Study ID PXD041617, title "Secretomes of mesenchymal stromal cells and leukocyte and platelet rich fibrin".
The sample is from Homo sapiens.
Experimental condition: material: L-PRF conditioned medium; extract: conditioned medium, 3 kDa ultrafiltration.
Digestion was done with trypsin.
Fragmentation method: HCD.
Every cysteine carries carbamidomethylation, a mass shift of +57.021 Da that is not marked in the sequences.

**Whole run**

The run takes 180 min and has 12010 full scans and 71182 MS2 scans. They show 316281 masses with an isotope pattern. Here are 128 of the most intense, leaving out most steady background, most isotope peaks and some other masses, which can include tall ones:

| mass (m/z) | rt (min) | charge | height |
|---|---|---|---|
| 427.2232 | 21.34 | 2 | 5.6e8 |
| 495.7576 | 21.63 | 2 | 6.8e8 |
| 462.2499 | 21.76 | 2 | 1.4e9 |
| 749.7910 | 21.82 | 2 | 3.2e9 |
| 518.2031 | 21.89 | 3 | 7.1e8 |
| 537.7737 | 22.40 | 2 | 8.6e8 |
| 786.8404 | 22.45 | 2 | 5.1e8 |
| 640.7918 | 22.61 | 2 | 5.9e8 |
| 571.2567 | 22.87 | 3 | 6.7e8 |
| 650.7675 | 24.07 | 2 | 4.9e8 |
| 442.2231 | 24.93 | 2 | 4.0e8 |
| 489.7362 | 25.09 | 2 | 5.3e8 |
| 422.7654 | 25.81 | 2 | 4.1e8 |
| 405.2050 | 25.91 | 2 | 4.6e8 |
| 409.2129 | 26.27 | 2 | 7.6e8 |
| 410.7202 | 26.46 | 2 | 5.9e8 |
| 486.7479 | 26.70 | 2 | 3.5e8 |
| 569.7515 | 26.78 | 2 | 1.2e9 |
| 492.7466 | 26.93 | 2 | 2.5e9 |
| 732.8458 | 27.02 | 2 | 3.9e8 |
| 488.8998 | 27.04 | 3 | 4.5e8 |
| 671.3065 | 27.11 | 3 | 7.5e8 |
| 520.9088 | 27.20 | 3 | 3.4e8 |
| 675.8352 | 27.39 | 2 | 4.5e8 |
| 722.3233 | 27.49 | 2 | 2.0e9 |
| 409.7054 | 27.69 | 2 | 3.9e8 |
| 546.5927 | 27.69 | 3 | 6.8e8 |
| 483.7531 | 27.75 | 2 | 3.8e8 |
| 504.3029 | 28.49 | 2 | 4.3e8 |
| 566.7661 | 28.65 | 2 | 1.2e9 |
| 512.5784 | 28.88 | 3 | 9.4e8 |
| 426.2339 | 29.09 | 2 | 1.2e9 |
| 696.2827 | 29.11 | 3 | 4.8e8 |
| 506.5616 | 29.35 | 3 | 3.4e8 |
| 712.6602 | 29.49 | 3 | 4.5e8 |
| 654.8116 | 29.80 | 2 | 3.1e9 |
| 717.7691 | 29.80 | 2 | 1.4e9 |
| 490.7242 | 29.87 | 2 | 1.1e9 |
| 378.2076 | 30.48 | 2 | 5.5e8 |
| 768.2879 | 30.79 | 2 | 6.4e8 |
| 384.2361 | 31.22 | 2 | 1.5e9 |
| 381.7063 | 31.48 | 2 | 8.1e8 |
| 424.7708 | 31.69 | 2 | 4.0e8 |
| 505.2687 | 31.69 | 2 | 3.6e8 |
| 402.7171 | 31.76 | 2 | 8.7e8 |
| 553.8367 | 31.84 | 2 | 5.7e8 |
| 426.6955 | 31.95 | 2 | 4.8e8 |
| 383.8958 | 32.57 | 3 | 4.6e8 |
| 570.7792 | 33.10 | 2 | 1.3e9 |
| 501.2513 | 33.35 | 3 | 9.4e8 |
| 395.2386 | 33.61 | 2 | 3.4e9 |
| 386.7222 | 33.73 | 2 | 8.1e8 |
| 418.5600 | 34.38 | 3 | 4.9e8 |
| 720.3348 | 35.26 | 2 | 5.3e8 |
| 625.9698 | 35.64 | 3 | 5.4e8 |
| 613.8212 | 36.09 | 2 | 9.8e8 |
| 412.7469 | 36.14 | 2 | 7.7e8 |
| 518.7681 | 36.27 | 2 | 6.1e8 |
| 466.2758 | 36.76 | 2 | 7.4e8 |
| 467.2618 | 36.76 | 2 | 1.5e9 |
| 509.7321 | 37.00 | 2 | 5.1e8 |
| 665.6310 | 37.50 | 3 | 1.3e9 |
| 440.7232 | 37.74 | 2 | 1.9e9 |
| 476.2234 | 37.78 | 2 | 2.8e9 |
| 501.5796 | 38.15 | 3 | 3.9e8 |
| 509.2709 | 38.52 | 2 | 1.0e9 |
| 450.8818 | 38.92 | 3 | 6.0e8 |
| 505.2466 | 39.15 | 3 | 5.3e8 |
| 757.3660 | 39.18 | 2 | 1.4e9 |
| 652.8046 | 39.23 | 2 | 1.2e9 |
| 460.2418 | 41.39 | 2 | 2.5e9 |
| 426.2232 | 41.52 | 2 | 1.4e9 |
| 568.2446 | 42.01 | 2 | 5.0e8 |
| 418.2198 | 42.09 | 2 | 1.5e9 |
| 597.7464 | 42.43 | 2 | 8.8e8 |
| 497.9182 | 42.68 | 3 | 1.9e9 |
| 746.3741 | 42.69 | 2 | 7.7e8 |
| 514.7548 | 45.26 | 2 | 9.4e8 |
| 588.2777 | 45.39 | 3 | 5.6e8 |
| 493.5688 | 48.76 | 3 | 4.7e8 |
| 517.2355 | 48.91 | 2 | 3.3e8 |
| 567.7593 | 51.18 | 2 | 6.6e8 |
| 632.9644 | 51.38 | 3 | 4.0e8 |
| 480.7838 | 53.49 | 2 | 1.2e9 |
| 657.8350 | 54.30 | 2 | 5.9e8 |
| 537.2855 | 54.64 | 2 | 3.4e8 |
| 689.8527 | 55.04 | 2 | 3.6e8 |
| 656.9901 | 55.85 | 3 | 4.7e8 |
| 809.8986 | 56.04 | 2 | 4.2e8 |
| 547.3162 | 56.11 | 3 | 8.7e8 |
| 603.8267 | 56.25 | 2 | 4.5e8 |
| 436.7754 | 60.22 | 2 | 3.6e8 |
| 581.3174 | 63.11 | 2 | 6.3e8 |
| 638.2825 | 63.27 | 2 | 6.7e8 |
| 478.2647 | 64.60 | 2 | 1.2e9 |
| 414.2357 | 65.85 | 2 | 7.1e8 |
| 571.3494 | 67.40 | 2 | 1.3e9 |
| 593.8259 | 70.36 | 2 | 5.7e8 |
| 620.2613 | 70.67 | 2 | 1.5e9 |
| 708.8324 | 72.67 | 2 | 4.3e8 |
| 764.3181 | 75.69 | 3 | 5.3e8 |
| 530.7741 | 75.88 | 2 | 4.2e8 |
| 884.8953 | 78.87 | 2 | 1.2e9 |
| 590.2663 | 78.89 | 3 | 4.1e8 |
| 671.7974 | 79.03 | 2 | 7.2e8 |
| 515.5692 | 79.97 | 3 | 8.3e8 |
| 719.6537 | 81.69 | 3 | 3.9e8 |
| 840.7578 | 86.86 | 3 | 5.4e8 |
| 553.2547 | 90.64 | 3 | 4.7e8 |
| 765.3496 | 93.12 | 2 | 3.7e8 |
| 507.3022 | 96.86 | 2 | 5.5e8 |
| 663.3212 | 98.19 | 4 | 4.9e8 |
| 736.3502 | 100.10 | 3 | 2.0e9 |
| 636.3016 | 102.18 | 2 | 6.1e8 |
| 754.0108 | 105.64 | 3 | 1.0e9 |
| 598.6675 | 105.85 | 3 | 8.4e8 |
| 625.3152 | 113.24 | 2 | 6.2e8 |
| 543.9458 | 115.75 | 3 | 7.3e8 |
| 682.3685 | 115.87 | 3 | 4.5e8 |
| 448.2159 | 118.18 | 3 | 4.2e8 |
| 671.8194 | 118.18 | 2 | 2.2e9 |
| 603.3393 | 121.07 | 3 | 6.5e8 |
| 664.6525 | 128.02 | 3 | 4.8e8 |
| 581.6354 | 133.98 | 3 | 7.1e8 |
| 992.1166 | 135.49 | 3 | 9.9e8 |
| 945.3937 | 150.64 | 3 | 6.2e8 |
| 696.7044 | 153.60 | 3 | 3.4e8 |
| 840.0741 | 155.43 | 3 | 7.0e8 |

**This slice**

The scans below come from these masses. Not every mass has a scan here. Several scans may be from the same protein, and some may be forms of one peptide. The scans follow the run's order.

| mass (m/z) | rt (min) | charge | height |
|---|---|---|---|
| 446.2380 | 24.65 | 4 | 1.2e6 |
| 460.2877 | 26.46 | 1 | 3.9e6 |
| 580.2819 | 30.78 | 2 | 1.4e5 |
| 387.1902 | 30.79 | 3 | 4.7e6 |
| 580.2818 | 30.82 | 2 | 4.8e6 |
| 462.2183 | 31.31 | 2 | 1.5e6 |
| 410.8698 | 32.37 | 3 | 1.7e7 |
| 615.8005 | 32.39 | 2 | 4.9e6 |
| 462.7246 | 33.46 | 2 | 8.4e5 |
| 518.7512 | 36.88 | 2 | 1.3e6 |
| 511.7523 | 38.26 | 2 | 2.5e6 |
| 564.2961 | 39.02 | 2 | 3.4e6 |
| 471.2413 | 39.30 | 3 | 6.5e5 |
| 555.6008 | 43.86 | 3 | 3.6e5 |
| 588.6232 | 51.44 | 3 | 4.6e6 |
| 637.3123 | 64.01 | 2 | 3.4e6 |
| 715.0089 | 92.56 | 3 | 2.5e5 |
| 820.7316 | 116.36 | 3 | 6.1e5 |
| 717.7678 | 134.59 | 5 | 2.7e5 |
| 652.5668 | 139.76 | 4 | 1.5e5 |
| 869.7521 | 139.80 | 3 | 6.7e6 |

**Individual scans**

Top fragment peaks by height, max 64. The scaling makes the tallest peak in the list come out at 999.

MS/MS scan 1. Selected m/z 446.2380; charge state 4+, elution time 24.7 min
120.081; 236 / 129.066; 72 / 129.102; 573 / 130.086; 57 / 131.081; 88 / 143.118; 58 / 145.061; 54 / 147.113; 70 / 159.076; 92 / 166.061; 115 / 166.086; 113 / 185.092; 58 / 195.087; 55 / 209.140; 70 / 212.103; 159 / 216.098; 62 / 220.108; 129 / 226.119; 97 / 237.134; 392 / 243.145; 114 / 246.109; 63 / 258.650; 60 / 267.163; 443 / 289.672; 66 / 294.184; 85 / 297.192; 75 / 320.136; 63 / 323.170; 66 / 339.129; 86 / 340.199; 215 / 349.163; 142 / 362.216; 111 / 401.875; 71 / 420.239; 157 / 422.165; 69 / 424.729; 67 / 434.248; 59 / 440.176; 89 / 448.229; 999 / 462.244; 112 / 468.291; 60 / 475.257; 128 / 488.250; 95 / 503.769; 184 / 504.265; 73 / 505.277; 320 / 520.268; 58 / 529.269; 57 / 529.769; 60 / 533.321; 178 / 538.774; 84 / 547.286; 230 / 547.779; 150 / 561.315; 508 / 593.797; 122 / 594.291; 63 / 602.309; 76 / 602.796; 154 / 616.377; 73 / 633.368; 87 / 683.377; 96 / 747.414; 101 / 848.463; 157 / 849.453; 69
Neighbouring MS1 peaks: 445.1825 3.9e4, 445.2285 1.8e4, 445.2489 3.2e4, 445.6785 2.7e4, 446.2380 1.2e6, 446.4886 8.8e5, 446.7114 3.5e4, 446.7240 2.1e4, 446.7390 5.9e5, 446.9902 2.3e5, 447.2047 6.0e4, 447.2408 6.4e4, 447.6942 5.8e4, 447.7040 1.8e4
Ranked matches: {"VHGPGIQSGTTNKPNKF": "near certain, 99%"}
What each peak is:
ion	m/z
imm. F	120.081
int GT-CO	131.081
int SG	145.061
int GT	159.076
y1	166.086
int HG	195.087
a2	209.140
int PN	212.103
int QS	216.098
b2	237.134
int NK	243.145
int SGT	246.109
y2	294.184
int NKP	340.199
int HGPG	349.163
b5	448.229
int KPNK	468.291
y8²⁺	475.257
y4-NH3	488.250
y9²⁺	503.769
y4	505.277
a6	533.321
y10-NH3²⁺	538.774
y10²⁺	547.286
b6	561.315
y11-H2O²⁺	602.309
y11-NH3²⁺	602.796
y5	633.368
y6	747.414
y7	848.463

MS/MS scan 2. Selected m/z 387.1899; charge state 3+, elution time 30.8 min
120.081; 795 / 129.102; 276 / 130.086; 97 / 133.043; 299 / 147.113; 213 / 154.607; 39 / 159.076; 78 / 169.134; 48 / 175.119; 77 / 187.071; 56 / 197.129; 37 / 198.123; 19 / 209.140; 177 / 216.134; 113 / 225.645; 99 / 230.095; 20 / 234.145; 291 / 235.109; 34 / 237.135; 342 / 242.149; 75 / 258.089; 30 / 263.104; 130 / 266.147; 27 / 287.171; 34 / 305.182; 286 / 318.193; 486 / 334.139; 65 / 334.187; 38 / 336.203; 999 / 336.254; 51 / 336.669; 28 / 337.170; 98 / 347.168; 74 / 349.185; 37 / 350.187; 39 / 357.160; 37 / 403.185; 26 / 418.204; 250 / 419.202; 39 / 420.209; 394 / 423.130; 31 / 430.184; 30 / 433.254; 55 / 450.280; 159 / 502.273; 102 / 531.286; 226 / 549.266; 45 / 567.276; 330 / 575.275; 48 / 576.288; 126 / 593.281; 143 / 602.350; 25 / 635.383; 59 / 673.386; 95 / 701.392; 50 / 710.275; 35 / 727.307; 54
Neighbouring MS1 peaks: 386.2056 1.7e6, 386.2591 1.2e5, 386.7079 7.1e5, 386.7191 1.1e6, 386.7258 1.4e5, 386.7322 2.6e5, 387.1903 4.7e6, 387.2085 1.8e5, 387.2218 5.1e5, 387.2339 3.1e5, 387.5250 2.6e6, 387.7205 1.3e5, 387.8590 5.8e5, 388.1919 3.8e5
Ranked matches: {"HVVPCFDASK": "near certain, 99%"}
What each peak is:
ion	m/z
imm. F	120.081
y1-H2O	129.102
y1-NH3	130.086
imm. C(cam)	133.043
y1	147.113
int AS	159.076
int VP-CO	169.134
int DA	187.071
int VP	197.129
a2	209.140
y2-H2O	216.134
int PC-CO	230.095
y2	234.145
int FD-CO	235.109
b2	237.135
int PC	258.089
int FD	263.104
y3-H2O	287.171
y3	305.182
b3-H2O	318.193
int FDA	334.139
b3	336.203
int VPC	357.160
y4-NH3	403.185
y4	420.209
int CFD	423.130
b4	433.254
y5-H2O	549.266
y5	567.276
b5-H2O	575.275
b5	593.281
y6-NH3	710.275
y6	727.307

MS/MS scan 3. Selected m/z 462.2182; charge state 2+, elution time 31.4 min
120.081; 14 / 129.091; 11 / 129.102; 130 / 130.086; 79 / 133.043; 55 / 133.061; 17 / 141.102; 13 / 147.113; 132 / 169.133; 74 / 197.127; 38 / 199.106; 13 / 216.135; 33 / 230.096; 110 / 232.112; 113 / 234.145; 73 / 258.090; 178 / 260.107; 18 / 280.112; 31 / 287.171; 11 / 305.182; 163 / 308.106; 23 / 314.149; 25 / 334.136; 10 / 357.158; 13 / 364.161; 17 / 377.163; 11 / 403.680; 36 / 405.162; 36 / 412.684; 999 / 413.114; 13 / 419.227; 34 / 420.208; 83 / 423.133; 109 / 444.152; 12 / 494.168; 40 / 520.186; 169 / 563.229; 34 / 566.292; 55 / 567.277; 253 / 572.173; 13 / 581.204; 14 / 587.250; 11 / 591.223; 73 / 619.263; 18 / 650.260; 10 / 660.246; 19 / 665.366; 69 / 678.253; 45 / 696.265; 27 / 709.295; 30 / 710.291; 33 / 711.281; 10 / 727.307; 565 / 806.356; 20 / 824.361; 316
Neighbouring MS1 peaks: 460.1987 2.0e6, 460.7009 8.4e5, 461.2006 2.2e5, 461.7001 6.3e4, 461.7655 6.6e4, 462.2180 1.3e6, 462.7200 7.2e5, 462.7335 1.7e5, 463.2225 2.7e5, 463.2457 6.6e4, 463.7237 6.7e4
Compared with scan 2, the neutral mass is about 236.13 Da lighter. The peaks in common include scan 2's y1, y2, y3, y4, y5 and y6. Shifted by that mass: that scan's b4 to 197.127 (b2 here), b5 to 357.158 (b3 here).
Ranked matches: {"VPCFDASK": "near certain, 99%"}
What each peak is:
ion	m/z
imm. F	120.081
y1-H2O	129.102
y1-NH3	130.086
imm. C(cam)	133.043
y1	147.113
a2	169.133
b2	197.127
y2-H2O	216.135
int PC-CO	230.096
y2	234.145
int PC	258.090
int CF-CO	280.112
y3-H2O	287.171
y3	305.182
int CF	308.106
b3	357.158
y6²⁺	364.161
y7-H2O²⁺	403.680
int PCF	405.162
y7²⁺	412.684
y4	420.208
int CFD	423.133
int CFDA	494.168
int PCFD	520.186
y5	567.277
int PCFDA	591.223
int PCFDAS	678.253
y6-H2O	709.295
y6	727.307
y7-H2O	806.356
y7	824.361

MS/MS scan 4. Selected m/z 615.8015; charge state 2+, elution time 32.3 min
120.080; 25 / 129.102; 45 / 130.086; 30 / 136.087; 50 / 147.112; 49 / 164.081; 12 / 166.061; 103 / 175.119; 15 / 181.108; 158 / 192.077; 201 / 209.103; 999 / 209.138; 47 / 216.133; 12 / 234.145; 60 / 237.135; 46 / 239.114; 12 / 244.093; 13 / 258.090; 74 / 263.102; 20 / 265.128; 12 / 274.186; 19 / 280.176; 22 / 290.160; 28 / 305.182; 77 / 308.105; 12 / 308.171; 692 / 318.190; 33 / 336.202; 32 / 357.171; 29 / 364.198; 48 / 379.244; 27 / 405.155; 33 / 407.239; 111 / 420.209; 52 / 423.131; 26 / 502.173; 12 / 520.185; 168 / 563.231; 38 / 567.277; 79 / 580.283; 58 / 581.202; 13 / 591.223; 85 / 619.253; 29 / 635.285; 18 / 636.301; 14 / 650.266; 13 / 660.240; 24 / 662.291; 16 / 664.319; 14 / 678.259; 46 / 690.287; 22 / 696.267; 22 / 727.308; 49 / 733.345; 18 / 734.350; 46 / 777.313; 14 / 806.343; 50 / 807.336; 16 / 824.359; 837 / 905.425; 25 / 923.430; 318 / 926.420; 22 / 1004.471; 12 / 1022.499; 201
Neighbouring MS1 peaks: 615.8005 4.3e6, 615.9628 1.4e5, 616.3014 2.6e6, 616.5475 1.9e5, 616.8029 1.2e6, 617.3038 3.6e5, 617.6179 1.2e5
Relative to scan 2, the neutral mass is about 71.04 Da heavier. Shared peaks include scan 2's y1, y2, y3, y4, y5 and y6. Moved by the same mass: that scan's b2 to 308.171 (b3 here), b3 to 407.239 (b4 here), b5 to 664.319 (b6 here).
Ranked matches: {"AHVVPCFDASK": "near certain, 99%"}
What each peak is:
ion	m/z
imm. F	120.080
y1-H2O	129.102
y1-NH3	130.086
y1	147.112
a2	181.108
b2	209.103
int HV-CO	209.138
y2-H2O	216.133
y2	234.145
int HV	237.135
int PC	258.090
int FD	263.102
a3	280.176
b3-H2O	290.160
y3	305.182
int CF	308.105
b3	308.171
int HVV	336.202
a4	379.244
b4	407.239
y4	420.209
int CFD	423.131
int PCFD	520.185
y5	567.277
y10²⁺	580.283
int PCFDA	591.223
b6	664.319
int PCFDAS	678.259
y6	727.308
y7-H2O	806.343
y7-NH3	807.336
y7	824.359
y8-H2O	905.425
y8	923.430
b8	926.420
y9	1022.499

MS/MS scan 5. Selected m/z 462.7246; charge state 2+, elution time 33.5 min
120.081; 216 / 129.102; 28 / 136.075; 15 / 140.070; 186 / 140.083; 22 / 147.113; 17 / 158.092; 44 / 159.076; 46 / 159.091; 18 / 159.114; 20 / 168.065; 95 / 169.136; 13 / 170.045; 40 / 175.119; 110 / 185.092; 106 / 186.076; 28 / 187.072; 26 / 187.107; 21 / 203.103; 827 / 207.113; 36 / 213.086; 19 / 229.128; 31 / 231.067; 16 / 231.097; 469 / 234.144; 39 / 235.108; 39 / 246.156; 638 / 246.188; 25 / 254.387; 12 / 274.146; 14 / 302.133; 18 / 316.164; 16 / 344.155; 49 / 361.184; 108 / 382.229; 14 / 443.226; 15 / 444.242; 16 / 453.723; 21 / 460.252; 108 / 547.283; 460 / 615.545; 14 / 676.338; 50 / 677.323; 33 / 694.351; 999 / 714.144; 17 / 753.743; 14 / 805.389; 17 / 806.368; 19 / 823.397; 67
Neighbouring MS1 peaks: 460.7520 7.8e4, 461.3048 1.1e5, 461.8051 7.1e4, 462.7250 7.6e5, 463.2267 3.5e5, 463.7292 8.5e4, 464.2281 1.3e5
Ranked matches: {"TEFSVDAR": "near certain, 99%"}
What each peak is:
ion	m/z
imm. F	120.081
y1-NH3	158.092
int DA-CO	159.076
int SV-CO	159.114
y1	175.119
int DA	187.072
int SV	187.107
a2	203.103
int FS-CO	207.113
b2-H2O	213.086
y2-NH3	229.128
b2	231.097
int FS	235.108
y2	246.156
y5²⁺	274.146
int SVD	302.133
y3-NH3	344.155
y3	361.184
y4-NH3	443.226
precursor-H2O²⁺	453.723
y4	460.252
y5	547.283
y6-H2O	676.338
y6-NH3	677.323
y6	694.351
y7-H2O	805.389
y7-NH3	806.368
y7	823.397

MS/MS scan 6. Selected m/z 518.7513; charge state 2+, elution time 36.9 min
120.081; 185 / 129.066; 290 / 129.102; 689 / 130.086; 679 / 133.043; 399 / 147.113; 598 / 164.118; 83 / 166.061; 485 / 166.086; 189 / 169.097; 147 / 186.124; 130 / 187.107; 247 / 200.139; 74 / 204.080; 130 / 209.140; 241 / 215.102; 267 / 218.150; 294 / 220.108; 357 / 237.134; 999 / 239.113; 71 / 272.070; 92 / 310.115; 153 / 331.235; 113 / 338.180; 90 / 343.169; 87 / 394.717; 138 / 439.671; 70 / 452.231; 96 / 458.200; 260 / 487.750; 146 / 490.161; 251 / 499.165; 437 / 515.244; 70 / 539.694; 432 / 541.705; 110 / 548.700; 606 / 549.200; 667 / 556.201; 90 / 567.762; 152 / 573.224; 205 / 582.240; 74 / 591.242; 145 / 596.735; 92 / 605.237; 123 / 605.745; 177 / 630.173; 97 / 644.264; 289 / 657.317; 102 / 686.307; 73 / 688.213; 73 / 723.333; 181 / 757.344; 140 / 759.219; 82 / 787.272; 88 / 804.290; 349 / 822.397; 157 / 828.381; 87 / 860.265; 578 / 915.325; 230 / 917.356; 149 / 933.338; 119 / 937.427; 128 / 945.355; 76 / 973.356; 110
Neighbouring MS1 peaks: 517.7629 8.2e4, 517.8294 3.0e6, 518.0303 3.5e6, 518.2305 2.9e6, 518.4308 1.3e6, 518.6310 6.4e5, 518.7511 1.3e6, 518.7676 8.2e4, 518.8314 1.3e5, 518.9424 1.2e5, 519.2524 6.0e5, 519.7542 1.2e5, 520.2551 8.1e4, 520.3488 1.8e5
Ranked matches: {"VDVGKDQEF": "likely, 70%"}
What each peak is:
ion	m/z
imm. F	120.081
y1	166.086
a2	187.107
b2	215.102
y6	723.333
y7	822.397
y8	937.427

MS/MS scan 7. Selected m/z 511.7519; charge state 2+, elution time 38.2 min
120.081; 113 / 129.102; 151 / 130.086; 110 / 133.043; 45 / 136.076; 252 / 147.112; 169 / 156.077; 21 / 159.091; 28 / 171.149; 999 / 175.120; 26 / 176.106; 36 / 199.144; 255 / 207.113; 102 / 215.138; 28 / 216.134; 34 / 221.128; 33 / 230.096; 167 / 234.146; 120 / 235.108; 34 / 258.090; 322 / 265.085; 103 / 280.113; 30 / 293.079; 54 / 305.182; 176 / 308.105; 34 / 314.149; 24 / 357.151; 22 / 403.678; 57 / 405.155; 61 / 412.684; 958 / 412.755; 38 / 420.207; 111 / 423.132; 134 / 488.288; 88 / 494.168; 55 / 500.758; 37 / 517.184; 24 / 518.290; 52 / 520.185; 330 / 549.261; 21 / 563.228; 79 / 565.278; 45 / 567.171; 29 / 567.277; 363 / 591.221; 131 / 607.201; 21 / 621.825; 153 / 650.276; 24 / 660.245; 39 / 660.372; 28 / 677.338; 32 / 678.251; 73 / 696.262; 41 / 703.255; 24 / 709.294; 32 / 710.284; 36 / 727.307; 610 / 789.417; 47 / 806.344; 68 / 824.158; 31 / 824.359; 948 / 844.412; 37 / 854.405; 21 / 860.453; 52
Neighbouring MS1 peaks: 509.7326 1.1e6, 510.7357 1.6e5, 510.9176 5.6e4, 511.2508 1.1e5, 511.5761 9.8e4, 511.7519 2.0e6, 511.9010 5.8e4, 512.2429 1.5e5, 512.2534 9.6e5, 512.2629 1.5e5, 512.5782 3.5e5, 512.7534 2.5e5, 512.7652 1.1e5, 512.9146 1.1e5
Against scan 3, this peptide measures about 99.07 Da heavier. Shared peaks include scan 3's y1, y2, y3, y4, y5, y6, y7 and y7²⁺.
Ranked matches: {"VVPCFDASK": "near certain, 99%"}
What each peak is:
ion	m/z
imm. F	120.081
y1-H2O	129.102
y1-NH3	130.086
imm. C(cam)	133.043
y1	147.112
a2	171.149
b2	199.144
y2-H2O	216.134
int PC-CO	230.096
y2	234.146
int PC	258.090
int CF-CO	280.113
y3	305.182
int CF	308.105
y7-H2O²⁺	403.678
int PCF	405.155
y7²⁺	412.684
y4	420.207
int CFD	423.132
int CFDA	494.168
int PCFD	520.185
y5-H2O	549.261
y5	567.277
int PCFDA	591.221
int PCFDAS	678.251
y6-H2O	709.294
y6-NH3	710.284
y6	727.307
y7-H2O	806.344
y7	824.359

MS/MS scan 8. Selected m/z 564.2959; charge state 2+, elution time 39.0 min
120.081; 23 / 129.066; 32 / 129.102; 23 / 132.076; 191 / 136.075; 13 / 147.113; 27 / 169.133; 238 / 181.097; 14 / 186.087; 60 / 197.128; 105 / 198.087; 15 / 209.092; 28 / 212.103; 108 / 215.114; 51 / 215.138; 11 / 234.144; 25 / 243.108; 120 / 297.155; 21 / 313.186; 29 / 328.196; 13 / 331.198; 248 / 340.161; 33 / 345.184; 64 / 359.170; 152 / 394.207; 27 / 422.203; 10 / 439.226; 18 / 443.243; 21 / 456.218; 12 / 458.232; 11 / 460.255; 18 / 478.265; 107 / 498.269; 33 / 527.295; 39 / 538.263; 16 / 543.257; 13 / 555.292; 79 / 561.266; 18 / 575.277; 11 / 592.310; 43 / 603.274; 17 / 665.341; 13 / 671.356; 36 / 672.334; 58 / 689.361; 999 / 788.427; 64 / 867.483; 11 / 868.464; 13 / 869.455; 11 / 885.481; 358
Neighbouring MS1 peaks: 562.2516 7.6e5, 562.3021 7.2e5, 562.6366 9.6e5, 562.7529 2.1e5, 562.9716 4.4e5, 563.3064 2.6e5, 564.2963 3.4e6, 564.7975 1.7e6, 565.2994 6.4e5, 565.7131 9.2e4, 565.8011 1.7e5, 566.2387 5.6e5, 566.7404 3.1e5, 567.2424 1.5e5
Ranked matches: {"GGQPVPNFPSK": "near certain, 99%"}
What each peak is:
ion	m/z
imm. F	120.081
y1-H2O	129.102
y1	147.113
int PV-CO	169.133
int GQ	186.087
int PV	197.128
int PN	212.103
a3	215.114
y2	234.144
b3	243.108
y3-H2O	313.186
y3	331.198
b4	340.161
y6²⁺	345.184
int PNF	359.170
b5-NH3	422.203
b5	439.226
y8²⁺	443.243
y4-H2O	460.255
y4	478.265
y9-H2O²⁺	498.269
int PNFPS	543.257
precursor-H2O²⁺	555.292
y5-NH3	575.277
y5	592.310
y6-H2O	671.356
y6-NH3	672.334
y6	689.361
y7	788.427
y8	885.481

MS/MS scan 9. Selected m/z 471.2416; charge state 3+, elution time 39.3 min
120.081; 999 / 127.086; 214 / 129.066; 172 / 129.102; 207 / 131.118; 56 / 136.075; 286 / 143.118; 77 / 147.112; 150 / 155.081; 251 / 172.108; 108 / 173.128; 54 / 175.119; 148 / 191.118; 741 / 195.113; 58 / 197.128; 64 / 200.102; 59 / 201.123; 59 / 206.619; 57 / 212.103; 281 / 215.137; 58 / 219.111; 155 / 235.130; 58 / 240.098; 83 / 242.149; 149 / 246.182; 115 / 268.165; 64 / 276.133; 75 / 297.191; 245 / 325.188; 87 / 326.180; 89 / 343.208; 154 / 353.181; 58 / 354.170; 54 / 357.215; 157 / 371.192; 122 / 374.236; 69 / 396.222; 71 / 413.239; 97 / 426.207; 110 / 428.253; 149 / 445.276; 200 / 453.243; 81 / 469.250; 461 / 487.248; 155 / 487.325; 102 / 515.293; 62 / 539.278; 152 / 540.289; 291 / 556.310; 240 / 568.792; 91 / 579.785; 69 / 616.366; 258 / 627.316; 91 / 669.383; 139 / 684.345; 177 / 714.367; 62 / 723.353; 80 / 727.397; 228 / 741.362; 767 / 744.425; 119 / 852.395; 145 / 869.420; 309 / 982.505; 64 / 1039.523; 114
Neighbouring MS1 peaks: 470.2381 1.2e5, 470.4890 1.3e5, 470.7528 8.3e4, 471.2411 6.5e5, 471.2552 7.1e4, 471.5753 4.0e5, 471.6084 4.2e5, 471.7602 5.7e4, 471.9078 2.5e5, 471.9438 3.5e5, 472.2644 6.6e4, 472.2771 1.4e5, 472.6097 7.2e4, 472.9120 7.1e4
Ranked matches: {"AFGPGLQGGSAGS(-18.01)PAR": "very likely, 90%"}
What each peak is:
ion	m/z
imm. F	120.081
int GP-CO	127.086
int AG	129.066
int GP	155.081
y3²⁺	172.108
y1	175.119
a2	191.118
y4²⁺	206.619
int GPG	212.103
b2	219.111
y5²⁺	235.130
int LQ	242.149
int PGL	268.165
b3	276.133
int GPGL	325.188
y3-NH3	326.180
y3	343.208
int PGLQ	396.222
y10-H2O²⁺	426.207
int PGLQG	453.243
y5	469.250
y6	540.289
y13²⁺	568.792
y7	627.316
y8	684.345
y9-H2O	723.353
y9	741.362
y10-NH3	852.395
y10	869.420
y11	982.505
y12	1039.523

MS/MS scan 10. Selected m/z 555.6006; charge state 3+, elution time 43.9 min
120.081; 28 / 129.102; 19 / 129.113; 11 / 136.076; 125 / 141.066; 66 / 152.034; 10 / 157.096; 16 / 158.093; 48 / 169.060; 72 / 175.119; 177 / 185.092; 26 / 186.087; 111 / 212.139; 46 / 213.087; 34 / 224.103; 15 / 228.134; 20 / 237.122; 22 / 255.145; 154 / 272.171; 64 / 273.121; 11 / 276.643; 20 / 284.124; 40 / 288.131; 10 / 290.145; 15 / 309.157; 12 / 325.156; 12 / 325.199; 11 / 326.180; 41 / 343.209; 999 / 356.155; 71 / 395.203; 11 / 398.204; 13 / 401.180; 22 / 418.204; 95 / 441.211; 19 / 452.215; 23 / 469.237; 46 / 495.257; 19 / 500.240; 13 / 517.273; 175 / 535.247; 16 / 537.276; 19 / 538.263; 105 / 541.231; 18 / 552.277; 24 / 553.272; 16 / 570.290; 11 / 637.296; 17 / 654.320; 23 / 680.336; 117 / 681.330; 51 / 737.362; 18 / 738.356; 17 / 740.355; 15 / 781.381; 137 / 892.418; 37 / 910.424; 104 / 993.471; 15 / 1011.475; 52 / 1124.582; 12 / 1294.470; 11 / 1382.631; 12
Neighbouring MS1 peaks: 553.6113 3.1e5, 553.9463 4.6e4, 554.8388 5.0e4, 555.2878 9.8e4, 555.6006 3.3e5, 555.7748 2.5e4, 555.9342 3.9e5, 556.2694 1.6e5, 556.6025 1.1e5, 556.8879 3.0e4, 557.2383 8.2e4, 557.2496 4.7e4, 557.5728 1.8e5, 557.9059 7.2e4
Ranked matches: {"ANPSGNLTETYVQDR": "near certain, 99%"}
What each peak is:
ion	m/z
imm. R	129.113
imm. Y	136.076
int PS-CO	157.096
a2	158.093
b2-NH3	169.060
y1	175.119
int PS	185.092
b2	186.087
int NL	228.134
a3	255.145
y2-NH3	273.121
y2	290.145
int NPSG	356.155
y3-NH3	401.180
y3	418.204
int PSGNL	469.237
y4	517.273
b6	541.231
int PSGNLT	570.290
b7-NH3	637.296
b7	654.320
y5	680.336
b8-H2O	737.362
y13²⁺	740.355
y6	781.381
y7-H2O	892.418
y7	910.424
y8-H2O	993.471
y8	1011.475

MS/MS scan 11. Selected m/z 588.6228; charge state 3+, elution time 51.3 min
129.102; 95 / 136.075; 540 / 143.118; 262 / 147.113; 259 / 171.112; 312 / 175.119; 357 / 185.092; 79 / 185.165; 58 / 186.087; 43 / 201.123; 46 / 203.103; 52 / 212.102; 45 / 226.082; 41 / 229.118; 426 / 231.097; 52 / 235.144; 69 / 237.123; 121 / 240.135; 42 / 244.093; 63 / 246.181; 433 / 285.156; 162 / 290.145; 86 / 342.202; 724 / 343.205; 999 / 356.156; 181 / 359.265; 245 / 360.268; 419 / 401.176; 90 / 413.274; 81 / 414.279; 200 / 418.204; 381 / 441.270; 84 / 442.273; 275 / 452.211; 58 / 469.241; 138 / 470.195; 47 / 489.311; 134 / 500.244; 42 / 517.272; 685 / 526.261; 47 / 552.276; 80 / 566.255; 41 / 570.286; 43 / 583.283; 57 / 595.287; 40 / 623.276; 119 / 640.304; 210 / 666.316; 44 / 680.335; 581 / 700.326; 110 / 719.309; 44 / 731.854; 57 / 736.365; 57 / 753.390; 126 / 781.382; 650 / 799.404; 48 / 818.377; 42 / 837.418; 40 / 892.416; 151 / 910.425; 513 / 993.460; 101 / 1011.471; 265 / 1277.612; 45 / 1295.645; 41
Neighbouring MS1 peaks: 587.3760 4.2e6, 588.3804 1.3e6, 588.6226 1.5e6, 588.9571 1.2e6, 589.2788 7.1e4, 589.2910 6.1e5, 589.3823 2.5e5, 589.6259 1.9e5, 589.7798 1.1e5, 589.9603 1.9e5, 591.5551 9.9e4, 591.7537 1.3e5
Against scan 10, the neutral mass is about 99.07 Da heavier. The peaks in common include that scan's y1, y2, y3, y4, y5, y6, y7 and y8. Moved by the same mass: that scan's b2 to 285.156 (b3 here), b6 to 640.304 (b7 here), b7 to 753.390 (b8 here).
Ranked matches: {"VANPSGNLTETYVQDR": "near certain, 99%"}
What each peak is:
ion	m/z
imm. Y	136.075
a2	143.118
b2	171.112
y1	175.119
int PS	185.092
int AN	186.087
int TE-CO	203.103
int NP	212.102
int TE	231.097
int QD	244.093
b3	285.156
y2	290.145
int NPSG	356.156
y3-NH3	401.176
y3	418.204
b5-NH3	452.211
b5	469.241
y4-NH3	500.244
y4	517.272
b6	526.261
int PSGNLT	570.286
b7-NH3	623.276
b7	640.304
y5	680.335
b8-NH3	736.365
b8	753.390
y6	781.382
y7-H2O	892.416
y7	910.425
y8-H2O	993.460
y8	1011.471
y11-H2O	1277.612

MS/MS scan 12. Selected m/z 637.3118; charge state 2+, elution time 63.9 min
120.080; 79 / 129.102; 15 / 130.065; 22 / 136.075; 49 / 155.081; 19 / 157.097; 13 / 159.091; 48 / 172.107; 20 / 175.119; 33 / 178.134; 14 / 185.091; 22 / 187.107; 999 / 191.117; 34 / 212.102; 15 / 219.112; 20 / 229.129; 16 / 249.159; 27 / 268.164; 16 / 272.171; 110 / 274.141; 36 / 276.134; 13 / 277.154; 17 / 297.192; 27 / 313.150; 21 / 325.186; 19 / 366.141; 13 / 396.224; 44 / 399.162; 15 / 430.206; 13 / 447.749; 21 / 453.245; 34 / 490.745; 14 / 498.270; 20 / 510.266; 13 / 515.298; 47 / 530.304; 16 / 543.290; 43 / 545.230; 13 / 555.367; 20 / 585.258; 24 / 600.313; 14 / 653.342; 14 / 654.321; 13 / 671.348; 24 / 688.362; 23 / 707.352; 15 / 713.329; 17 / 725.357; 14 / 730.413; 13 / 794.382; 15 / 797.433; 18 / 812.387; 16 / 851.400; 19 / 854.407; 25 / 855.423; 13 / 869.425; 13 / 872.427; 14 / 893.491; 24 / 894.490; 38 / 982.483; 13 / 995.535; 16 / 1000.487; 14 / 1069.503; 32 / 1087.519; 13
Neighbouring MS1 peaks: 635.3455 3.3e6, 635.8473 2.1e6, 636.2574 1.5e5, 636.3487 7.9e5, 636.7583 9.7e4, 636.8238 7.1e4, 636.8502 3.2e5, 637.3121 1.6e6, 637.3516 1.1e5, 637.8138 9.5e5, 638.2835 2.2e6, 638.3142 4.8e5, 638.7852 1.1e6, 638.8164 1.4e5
Ranked matches: {"AFGPGLQGGSAGSPA": "near certain, 99%"}
What each peak is:
ion	m/z
imm. F	120.080
int GP	155.081
int SP-CO	157.097
int SP	185.091
y2	187.107
a2	191.117
int GPG	212.102
b2	219.112
int PGL	268.164
y3	274.141
b3	276.134
y4-H2O	313.150
int GPGL	325.186
int PGLQ	396.224
b5	430.206
int PGLQG	453.245
int PGLQGG	510.266
a6	515.298
b6	543.290
y8-H2O	585.258
b7-H2O	653.342
b7-NH3	654.321
b7	671.348
y9-H2O	713.329
b10-H2O	854.407
b10	872.427
b12-H2O	982.483
b12	1000.487
b13-H2O	1069.503
b13	1087.519

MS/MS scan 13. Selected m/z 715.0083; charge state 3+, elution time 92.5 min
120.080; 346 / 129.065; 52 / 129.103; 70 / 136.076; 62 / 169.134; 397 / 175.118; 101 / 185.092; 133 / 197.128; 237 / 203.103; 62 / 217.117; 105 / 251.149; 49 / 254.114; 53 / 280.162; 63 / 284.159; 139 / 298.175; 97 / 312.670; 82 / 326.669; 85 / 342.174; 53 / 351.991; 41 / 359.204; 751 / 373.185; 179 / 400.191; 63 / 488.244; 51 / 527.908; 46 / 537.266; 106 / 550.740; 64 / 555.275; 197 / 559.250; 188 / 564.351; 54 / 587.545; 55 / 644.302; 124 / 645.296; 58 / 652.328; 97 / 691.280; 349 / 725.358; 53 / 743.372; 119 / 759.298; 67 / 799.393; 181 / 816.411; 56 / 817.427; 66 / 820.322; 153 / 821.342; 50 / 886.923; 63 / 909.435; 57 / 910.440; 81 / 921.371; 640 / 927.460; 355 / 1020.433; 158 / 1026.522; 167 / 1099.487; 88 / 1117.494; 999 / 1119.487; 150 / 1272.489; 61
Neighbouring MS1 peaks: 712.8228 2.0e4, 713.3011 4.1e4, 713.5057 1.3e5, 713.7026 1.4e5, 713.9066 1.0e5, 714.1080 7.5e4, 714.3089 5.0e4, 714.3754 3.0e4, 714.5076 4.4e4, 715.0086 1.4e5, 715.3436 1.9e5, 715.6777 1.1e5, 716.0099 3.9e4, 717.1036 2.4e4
Ranked matches: {"SPVPSSPFQVPVTEGCDPSR": "near certain, 99%"}
What each peak is:
ion	m/z
imm. F	120.080
int PV-CO	169.134
y1	175.118
b2	185.092
int PV	197.128
int PVT-H2O	280.162
b3	284.159
int PVT	298.175
y3-NH3	342.174
y3	359.204
int PFQ	373.185
b6-H2O	537.266
y10-NH3²⁺	550.740
b6	555.275
y10²⁺	559.250
int PSSPFQ	644.302
b7	652.328
y6	691.280
b8	799.393
y7	820.322
b9-H2O	909.435
y8	921.371
b9	927.460
y9	1020.433
b10	1026.522
y10-H2O	1099.487
y10	1117.494

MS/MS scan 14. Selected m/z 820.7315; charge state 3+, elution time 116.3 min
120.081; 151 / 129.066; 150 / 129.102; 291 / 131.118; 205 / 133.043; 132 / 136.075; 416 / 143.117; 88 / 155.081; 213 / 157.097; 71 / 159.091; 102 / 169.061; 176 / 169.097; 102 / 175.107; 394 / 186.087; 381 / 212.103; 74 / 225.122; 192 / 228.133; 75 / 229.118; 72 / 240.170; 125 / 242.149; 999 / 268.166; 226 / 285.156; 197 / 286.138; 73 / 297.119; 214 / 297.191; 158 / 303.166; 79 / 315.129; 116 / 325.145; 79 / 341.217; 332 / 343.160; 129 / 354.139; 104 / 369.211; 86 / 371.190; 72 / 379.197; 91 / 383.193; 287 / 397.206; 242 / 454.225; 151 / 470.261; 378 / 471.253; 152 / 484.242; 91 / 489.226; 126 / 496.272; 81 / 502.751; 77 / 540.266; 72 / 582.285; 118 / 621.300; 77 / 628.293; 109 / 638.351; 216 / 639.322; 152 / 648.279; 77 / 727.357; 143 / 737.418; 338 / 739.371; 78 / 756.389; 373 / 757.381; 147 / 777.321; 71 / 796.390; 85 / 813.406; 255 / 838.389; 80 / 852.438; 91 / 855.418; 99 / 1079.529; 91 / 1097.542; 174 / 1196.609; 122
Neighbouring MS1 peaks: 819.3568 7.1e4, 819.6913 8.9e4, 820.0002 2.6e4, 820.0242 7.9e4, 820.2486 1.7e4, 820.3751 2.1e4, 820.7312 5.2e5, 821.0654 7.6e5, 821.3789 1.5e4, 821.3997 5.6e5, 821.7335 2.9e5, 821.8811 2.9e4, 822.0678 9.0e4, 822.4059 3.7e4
Ranked matches: {"LQVEPAVDTSGVQCYGPGIEGQGV": "near certain, 99%"}
What each peak is:
ion	m/z
imm. C(cam)	133.043
imm. Y	136.075
int GP	155.081
y2-H2O	157.097
int PA	169.097
y2	175.107
int GQ	186.087
int GPG	212.103
b2-NH3	225.122
int QV	228.133
int VE	229.118
b2	242.149
int PAV	268.166
y3-H2O	285.156
y3-NH3	286.138
int EGQ-H2O	297.119
y3	303.166
int EGQ	315.129
b3	341.217
y4-NH3	343.160
int PAVD	383.193
int VEPA	397.206
int QVEP	454.225
b4	470.261
int PAVDT	484.242
y5	489.226
int PGIEGQ	582.285
b6	638.351
b7	737.418
y8-NH3	739.371
y8	756.389
y9-NH3	796.390
y9	813.406
b8	852.438
b11-H2O	1079.529
b11	1097.542
b12	1196.609

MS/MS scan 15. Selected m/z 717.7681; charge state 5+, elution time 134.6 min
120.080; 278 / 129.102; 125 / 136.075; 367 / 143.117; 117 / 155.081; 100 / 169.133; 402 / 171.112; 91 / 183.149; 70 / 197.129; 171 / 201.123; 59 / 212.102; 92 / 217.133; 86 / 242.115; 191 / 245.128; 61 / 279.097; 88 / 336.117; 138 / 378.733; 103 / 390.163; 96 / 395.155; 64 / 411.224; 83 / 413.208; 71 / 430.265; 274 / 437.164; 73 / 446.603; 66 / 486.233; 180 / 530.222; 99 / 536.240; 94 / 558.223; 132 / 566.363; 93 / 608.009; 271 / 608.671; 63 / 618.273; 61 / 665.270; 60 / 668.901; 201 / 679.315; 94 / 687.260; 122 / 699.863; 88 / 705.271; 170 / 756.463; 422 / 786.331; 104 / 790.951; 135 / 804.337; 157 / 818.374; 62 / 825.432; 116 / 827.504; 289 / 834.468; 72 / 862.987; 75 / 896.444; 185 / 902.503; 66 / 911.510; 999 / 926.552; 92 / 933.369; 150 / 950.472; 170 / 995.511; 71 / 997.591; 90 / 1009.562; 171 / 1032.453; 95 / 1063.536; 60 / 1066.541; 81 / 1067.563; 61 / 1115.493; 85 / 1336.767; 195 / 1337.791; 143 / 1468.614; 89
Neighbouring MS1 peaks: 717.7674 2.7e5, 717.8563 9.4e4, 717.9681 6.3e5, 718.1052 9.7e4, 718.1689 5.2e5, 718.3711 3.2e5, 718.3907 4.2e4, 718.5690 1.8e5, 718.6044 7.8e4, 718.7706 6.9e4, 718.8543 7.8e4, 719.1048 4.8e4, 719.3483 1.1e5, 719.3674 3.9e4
Ranked matches: {"EEGPYEVEVTYDGVPVPGSPFPLEAVAPTKPSKV": "very likely, 90%"}
What each peak is:
ion	m/z
imm. F	120.080
imm. Y	136.075
int AV-CO	143.117
int GP	155.081
int VP-CO	169.133
int AV	171.112
int VP	197.129
int VT	201.123
int PF-CO	217.133
int PGS	242.115
int PF	245.128
int YD	279.097
int YDG	336.117
y7²⁺	378.733
int PYE	390.163
b4-H2O	395.155
int PLEA	411.224
y4	430.265
int TYDG	437.164
int PGSPF	486.233
b5-H2O	558.223
y18³⁺	608.009
int PYEVE	618.273
y13²⁺	668.901
b6-H2O	687.260
b6	705.271
y7	756.463
b7-H2O	786.331
y15²⁺	790.951
b7	804.337
y8	827.504
y16²⁺	834.468
y17²⁺	862.987
y18-H2O²⁺	902.503
y18²⁺	911.510
y9	926.552
b8	933.369
y10	997.591
y20²⁺	1009.562
b9	1032.453
b10-H2O	1115.493
y13	1336.767
b13	1468.614

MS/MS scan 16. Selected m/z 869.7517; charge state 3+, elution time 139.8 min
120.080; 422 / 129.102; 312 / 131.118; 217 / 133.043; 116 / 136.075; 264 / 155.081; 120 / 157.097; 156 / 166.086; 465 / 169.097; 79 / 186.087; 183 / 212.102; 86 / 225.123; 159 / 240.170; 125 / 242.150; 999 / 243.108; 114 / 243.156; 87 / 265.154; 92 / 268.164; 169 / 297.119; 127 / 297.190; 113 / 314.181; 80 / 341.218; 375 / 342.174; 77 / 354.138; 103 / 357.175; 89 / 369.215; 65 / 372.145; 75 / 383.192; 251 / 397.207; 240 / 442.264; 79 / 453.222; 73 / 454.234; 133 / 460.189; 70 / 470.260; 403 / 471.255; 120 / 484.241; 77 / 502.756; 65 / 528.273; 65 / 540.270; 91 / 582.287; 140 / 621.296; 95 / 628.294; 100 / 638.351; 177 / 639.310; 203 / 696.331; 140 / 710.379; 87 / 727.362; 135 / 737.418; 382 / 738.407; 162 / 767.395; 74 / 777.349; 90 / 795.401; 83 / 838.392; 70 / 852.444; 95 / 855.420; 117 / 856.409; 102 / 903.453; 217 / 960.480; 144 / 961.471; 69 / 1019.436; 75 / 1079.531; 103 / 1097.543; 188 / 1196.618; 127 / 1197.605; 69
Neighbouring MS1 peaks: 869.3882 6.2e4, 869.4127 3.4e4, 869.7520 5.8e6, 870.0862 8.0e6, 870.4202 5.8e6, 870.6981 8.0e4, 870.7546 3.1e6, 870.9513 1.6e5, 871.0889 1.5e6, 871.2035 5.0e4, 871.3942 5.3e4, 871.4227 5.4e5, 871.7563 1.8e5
Relative to scan 14, this peptide measures about 147.06 Da heavier. Shared peaks include scan 14's b2, b3, b4, b6, b7, b8, b11 and b12. Moved by the same mass: scan 14's y8 to 903.453 (y9 here), y9 to 960.480 (y10 here).
Ranked matches: {"LQVEPAVDTSGVQCYGPGIEGQGVF": "near certain, 99%"}
What each peak is:
ion	m/z
imm. F	120.080
int GV-CO	129.102
imm. C(cam)	133.043
imm. Y	136.075
int GP	155.081
int GV	157.097
y1	166.086
int PA	169.097
int GQ	186.087
int GPG	212.102
b2-NH3	225.123
b2	242.150
int GQG	243.108
y2	265.154
int PAV	268.164
b3	341.218
int GQGV	342.174
int QVE	357.175
int PAVD	383.192
int VEPA	397.207
a4	442.264
b4	470.260
int PAVDT	484.241
int PGIEGQ	582.287
b6	638.351
b7	737.418
b8	852.444
y9	903.453
y10	960.480
b11-H2O	1079.531
b11	1097.543
b12	1196.618

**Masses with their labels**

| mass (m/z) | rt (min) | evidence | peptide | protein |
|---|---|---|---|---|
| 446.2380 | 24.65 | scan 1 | VHGPGIQSGTTNKPNKF | FLNA |
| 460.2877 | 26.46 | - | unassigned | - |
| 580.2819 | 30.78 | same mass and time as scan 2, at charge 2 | HVVPCFDASK | FLNA |
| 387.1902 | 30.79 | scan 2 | HVVPCFDASK | FLNA |
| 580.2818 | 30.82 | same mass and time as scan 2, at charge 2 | HVVPCFDASK | FLNA |
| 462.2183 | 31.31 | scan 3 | VPCFDASK | FLNA |
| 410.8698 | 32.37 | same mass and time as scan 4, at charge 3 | AHVVPCFDASK | FLNA |
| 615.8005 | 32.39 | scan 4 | AHVVPCFDASK | FLNA |
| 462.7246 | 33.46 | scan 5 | TEFSVDAR | FLNA |
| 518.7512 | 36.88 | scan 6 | VDVGKDQEF (uncertain) | FLNA, if the peptide is right |
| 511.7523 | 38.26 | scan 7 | VVPCFDASK | FLNA |
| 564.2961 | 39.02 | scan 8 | GGQPVPNFPSK | FLNA |
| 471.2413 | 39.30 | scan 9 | AFGPGLQGGSAGS(-18.01)PAR | FLNA |
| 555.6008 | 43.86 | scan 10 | ANPSGNLTETYVQDR | FLNA |
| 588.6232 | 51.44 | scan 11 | VANPSGNLTETYVQDR | FLNA |
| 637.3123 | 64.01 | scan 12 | AFGPGLQGGSAGSPA | FLNA |
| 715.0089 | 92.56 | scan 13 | SPVPSSPFQVPVTEGCDPSR | FLNA |
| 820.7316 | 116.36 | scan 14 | LQVEPAVDTSGVQCYGPGIEGQGV | FLNA |
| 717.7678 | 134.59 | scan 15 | EEGPYEVEVTYDGVPVPGSPFPLEAVAPTKPSKV | FLNA |
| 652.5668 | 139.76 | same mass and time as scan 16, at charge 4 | LQVEPAVDTSGVQCYGPGIEGQGVF | FLNA |
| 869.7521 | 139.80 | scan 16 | LQVEPAVDTSGVQCYGPGIEGQGVF | FLNA |

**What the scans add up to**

- Scans 1, 2, 3, 4, 5, 7, 8, 9, 10, 11, 12, 13, 14, 15 and 16: 15 peptides of Filamin-A (FLNA, P21333). These scans cover residues 1037-1070, 1072-1087, 1152-1162, 1236-1271, 1276-1283, 1297-1312, 1338-1357 and 1360-1376 of its 2647 residues. Scan 6 may belong here too.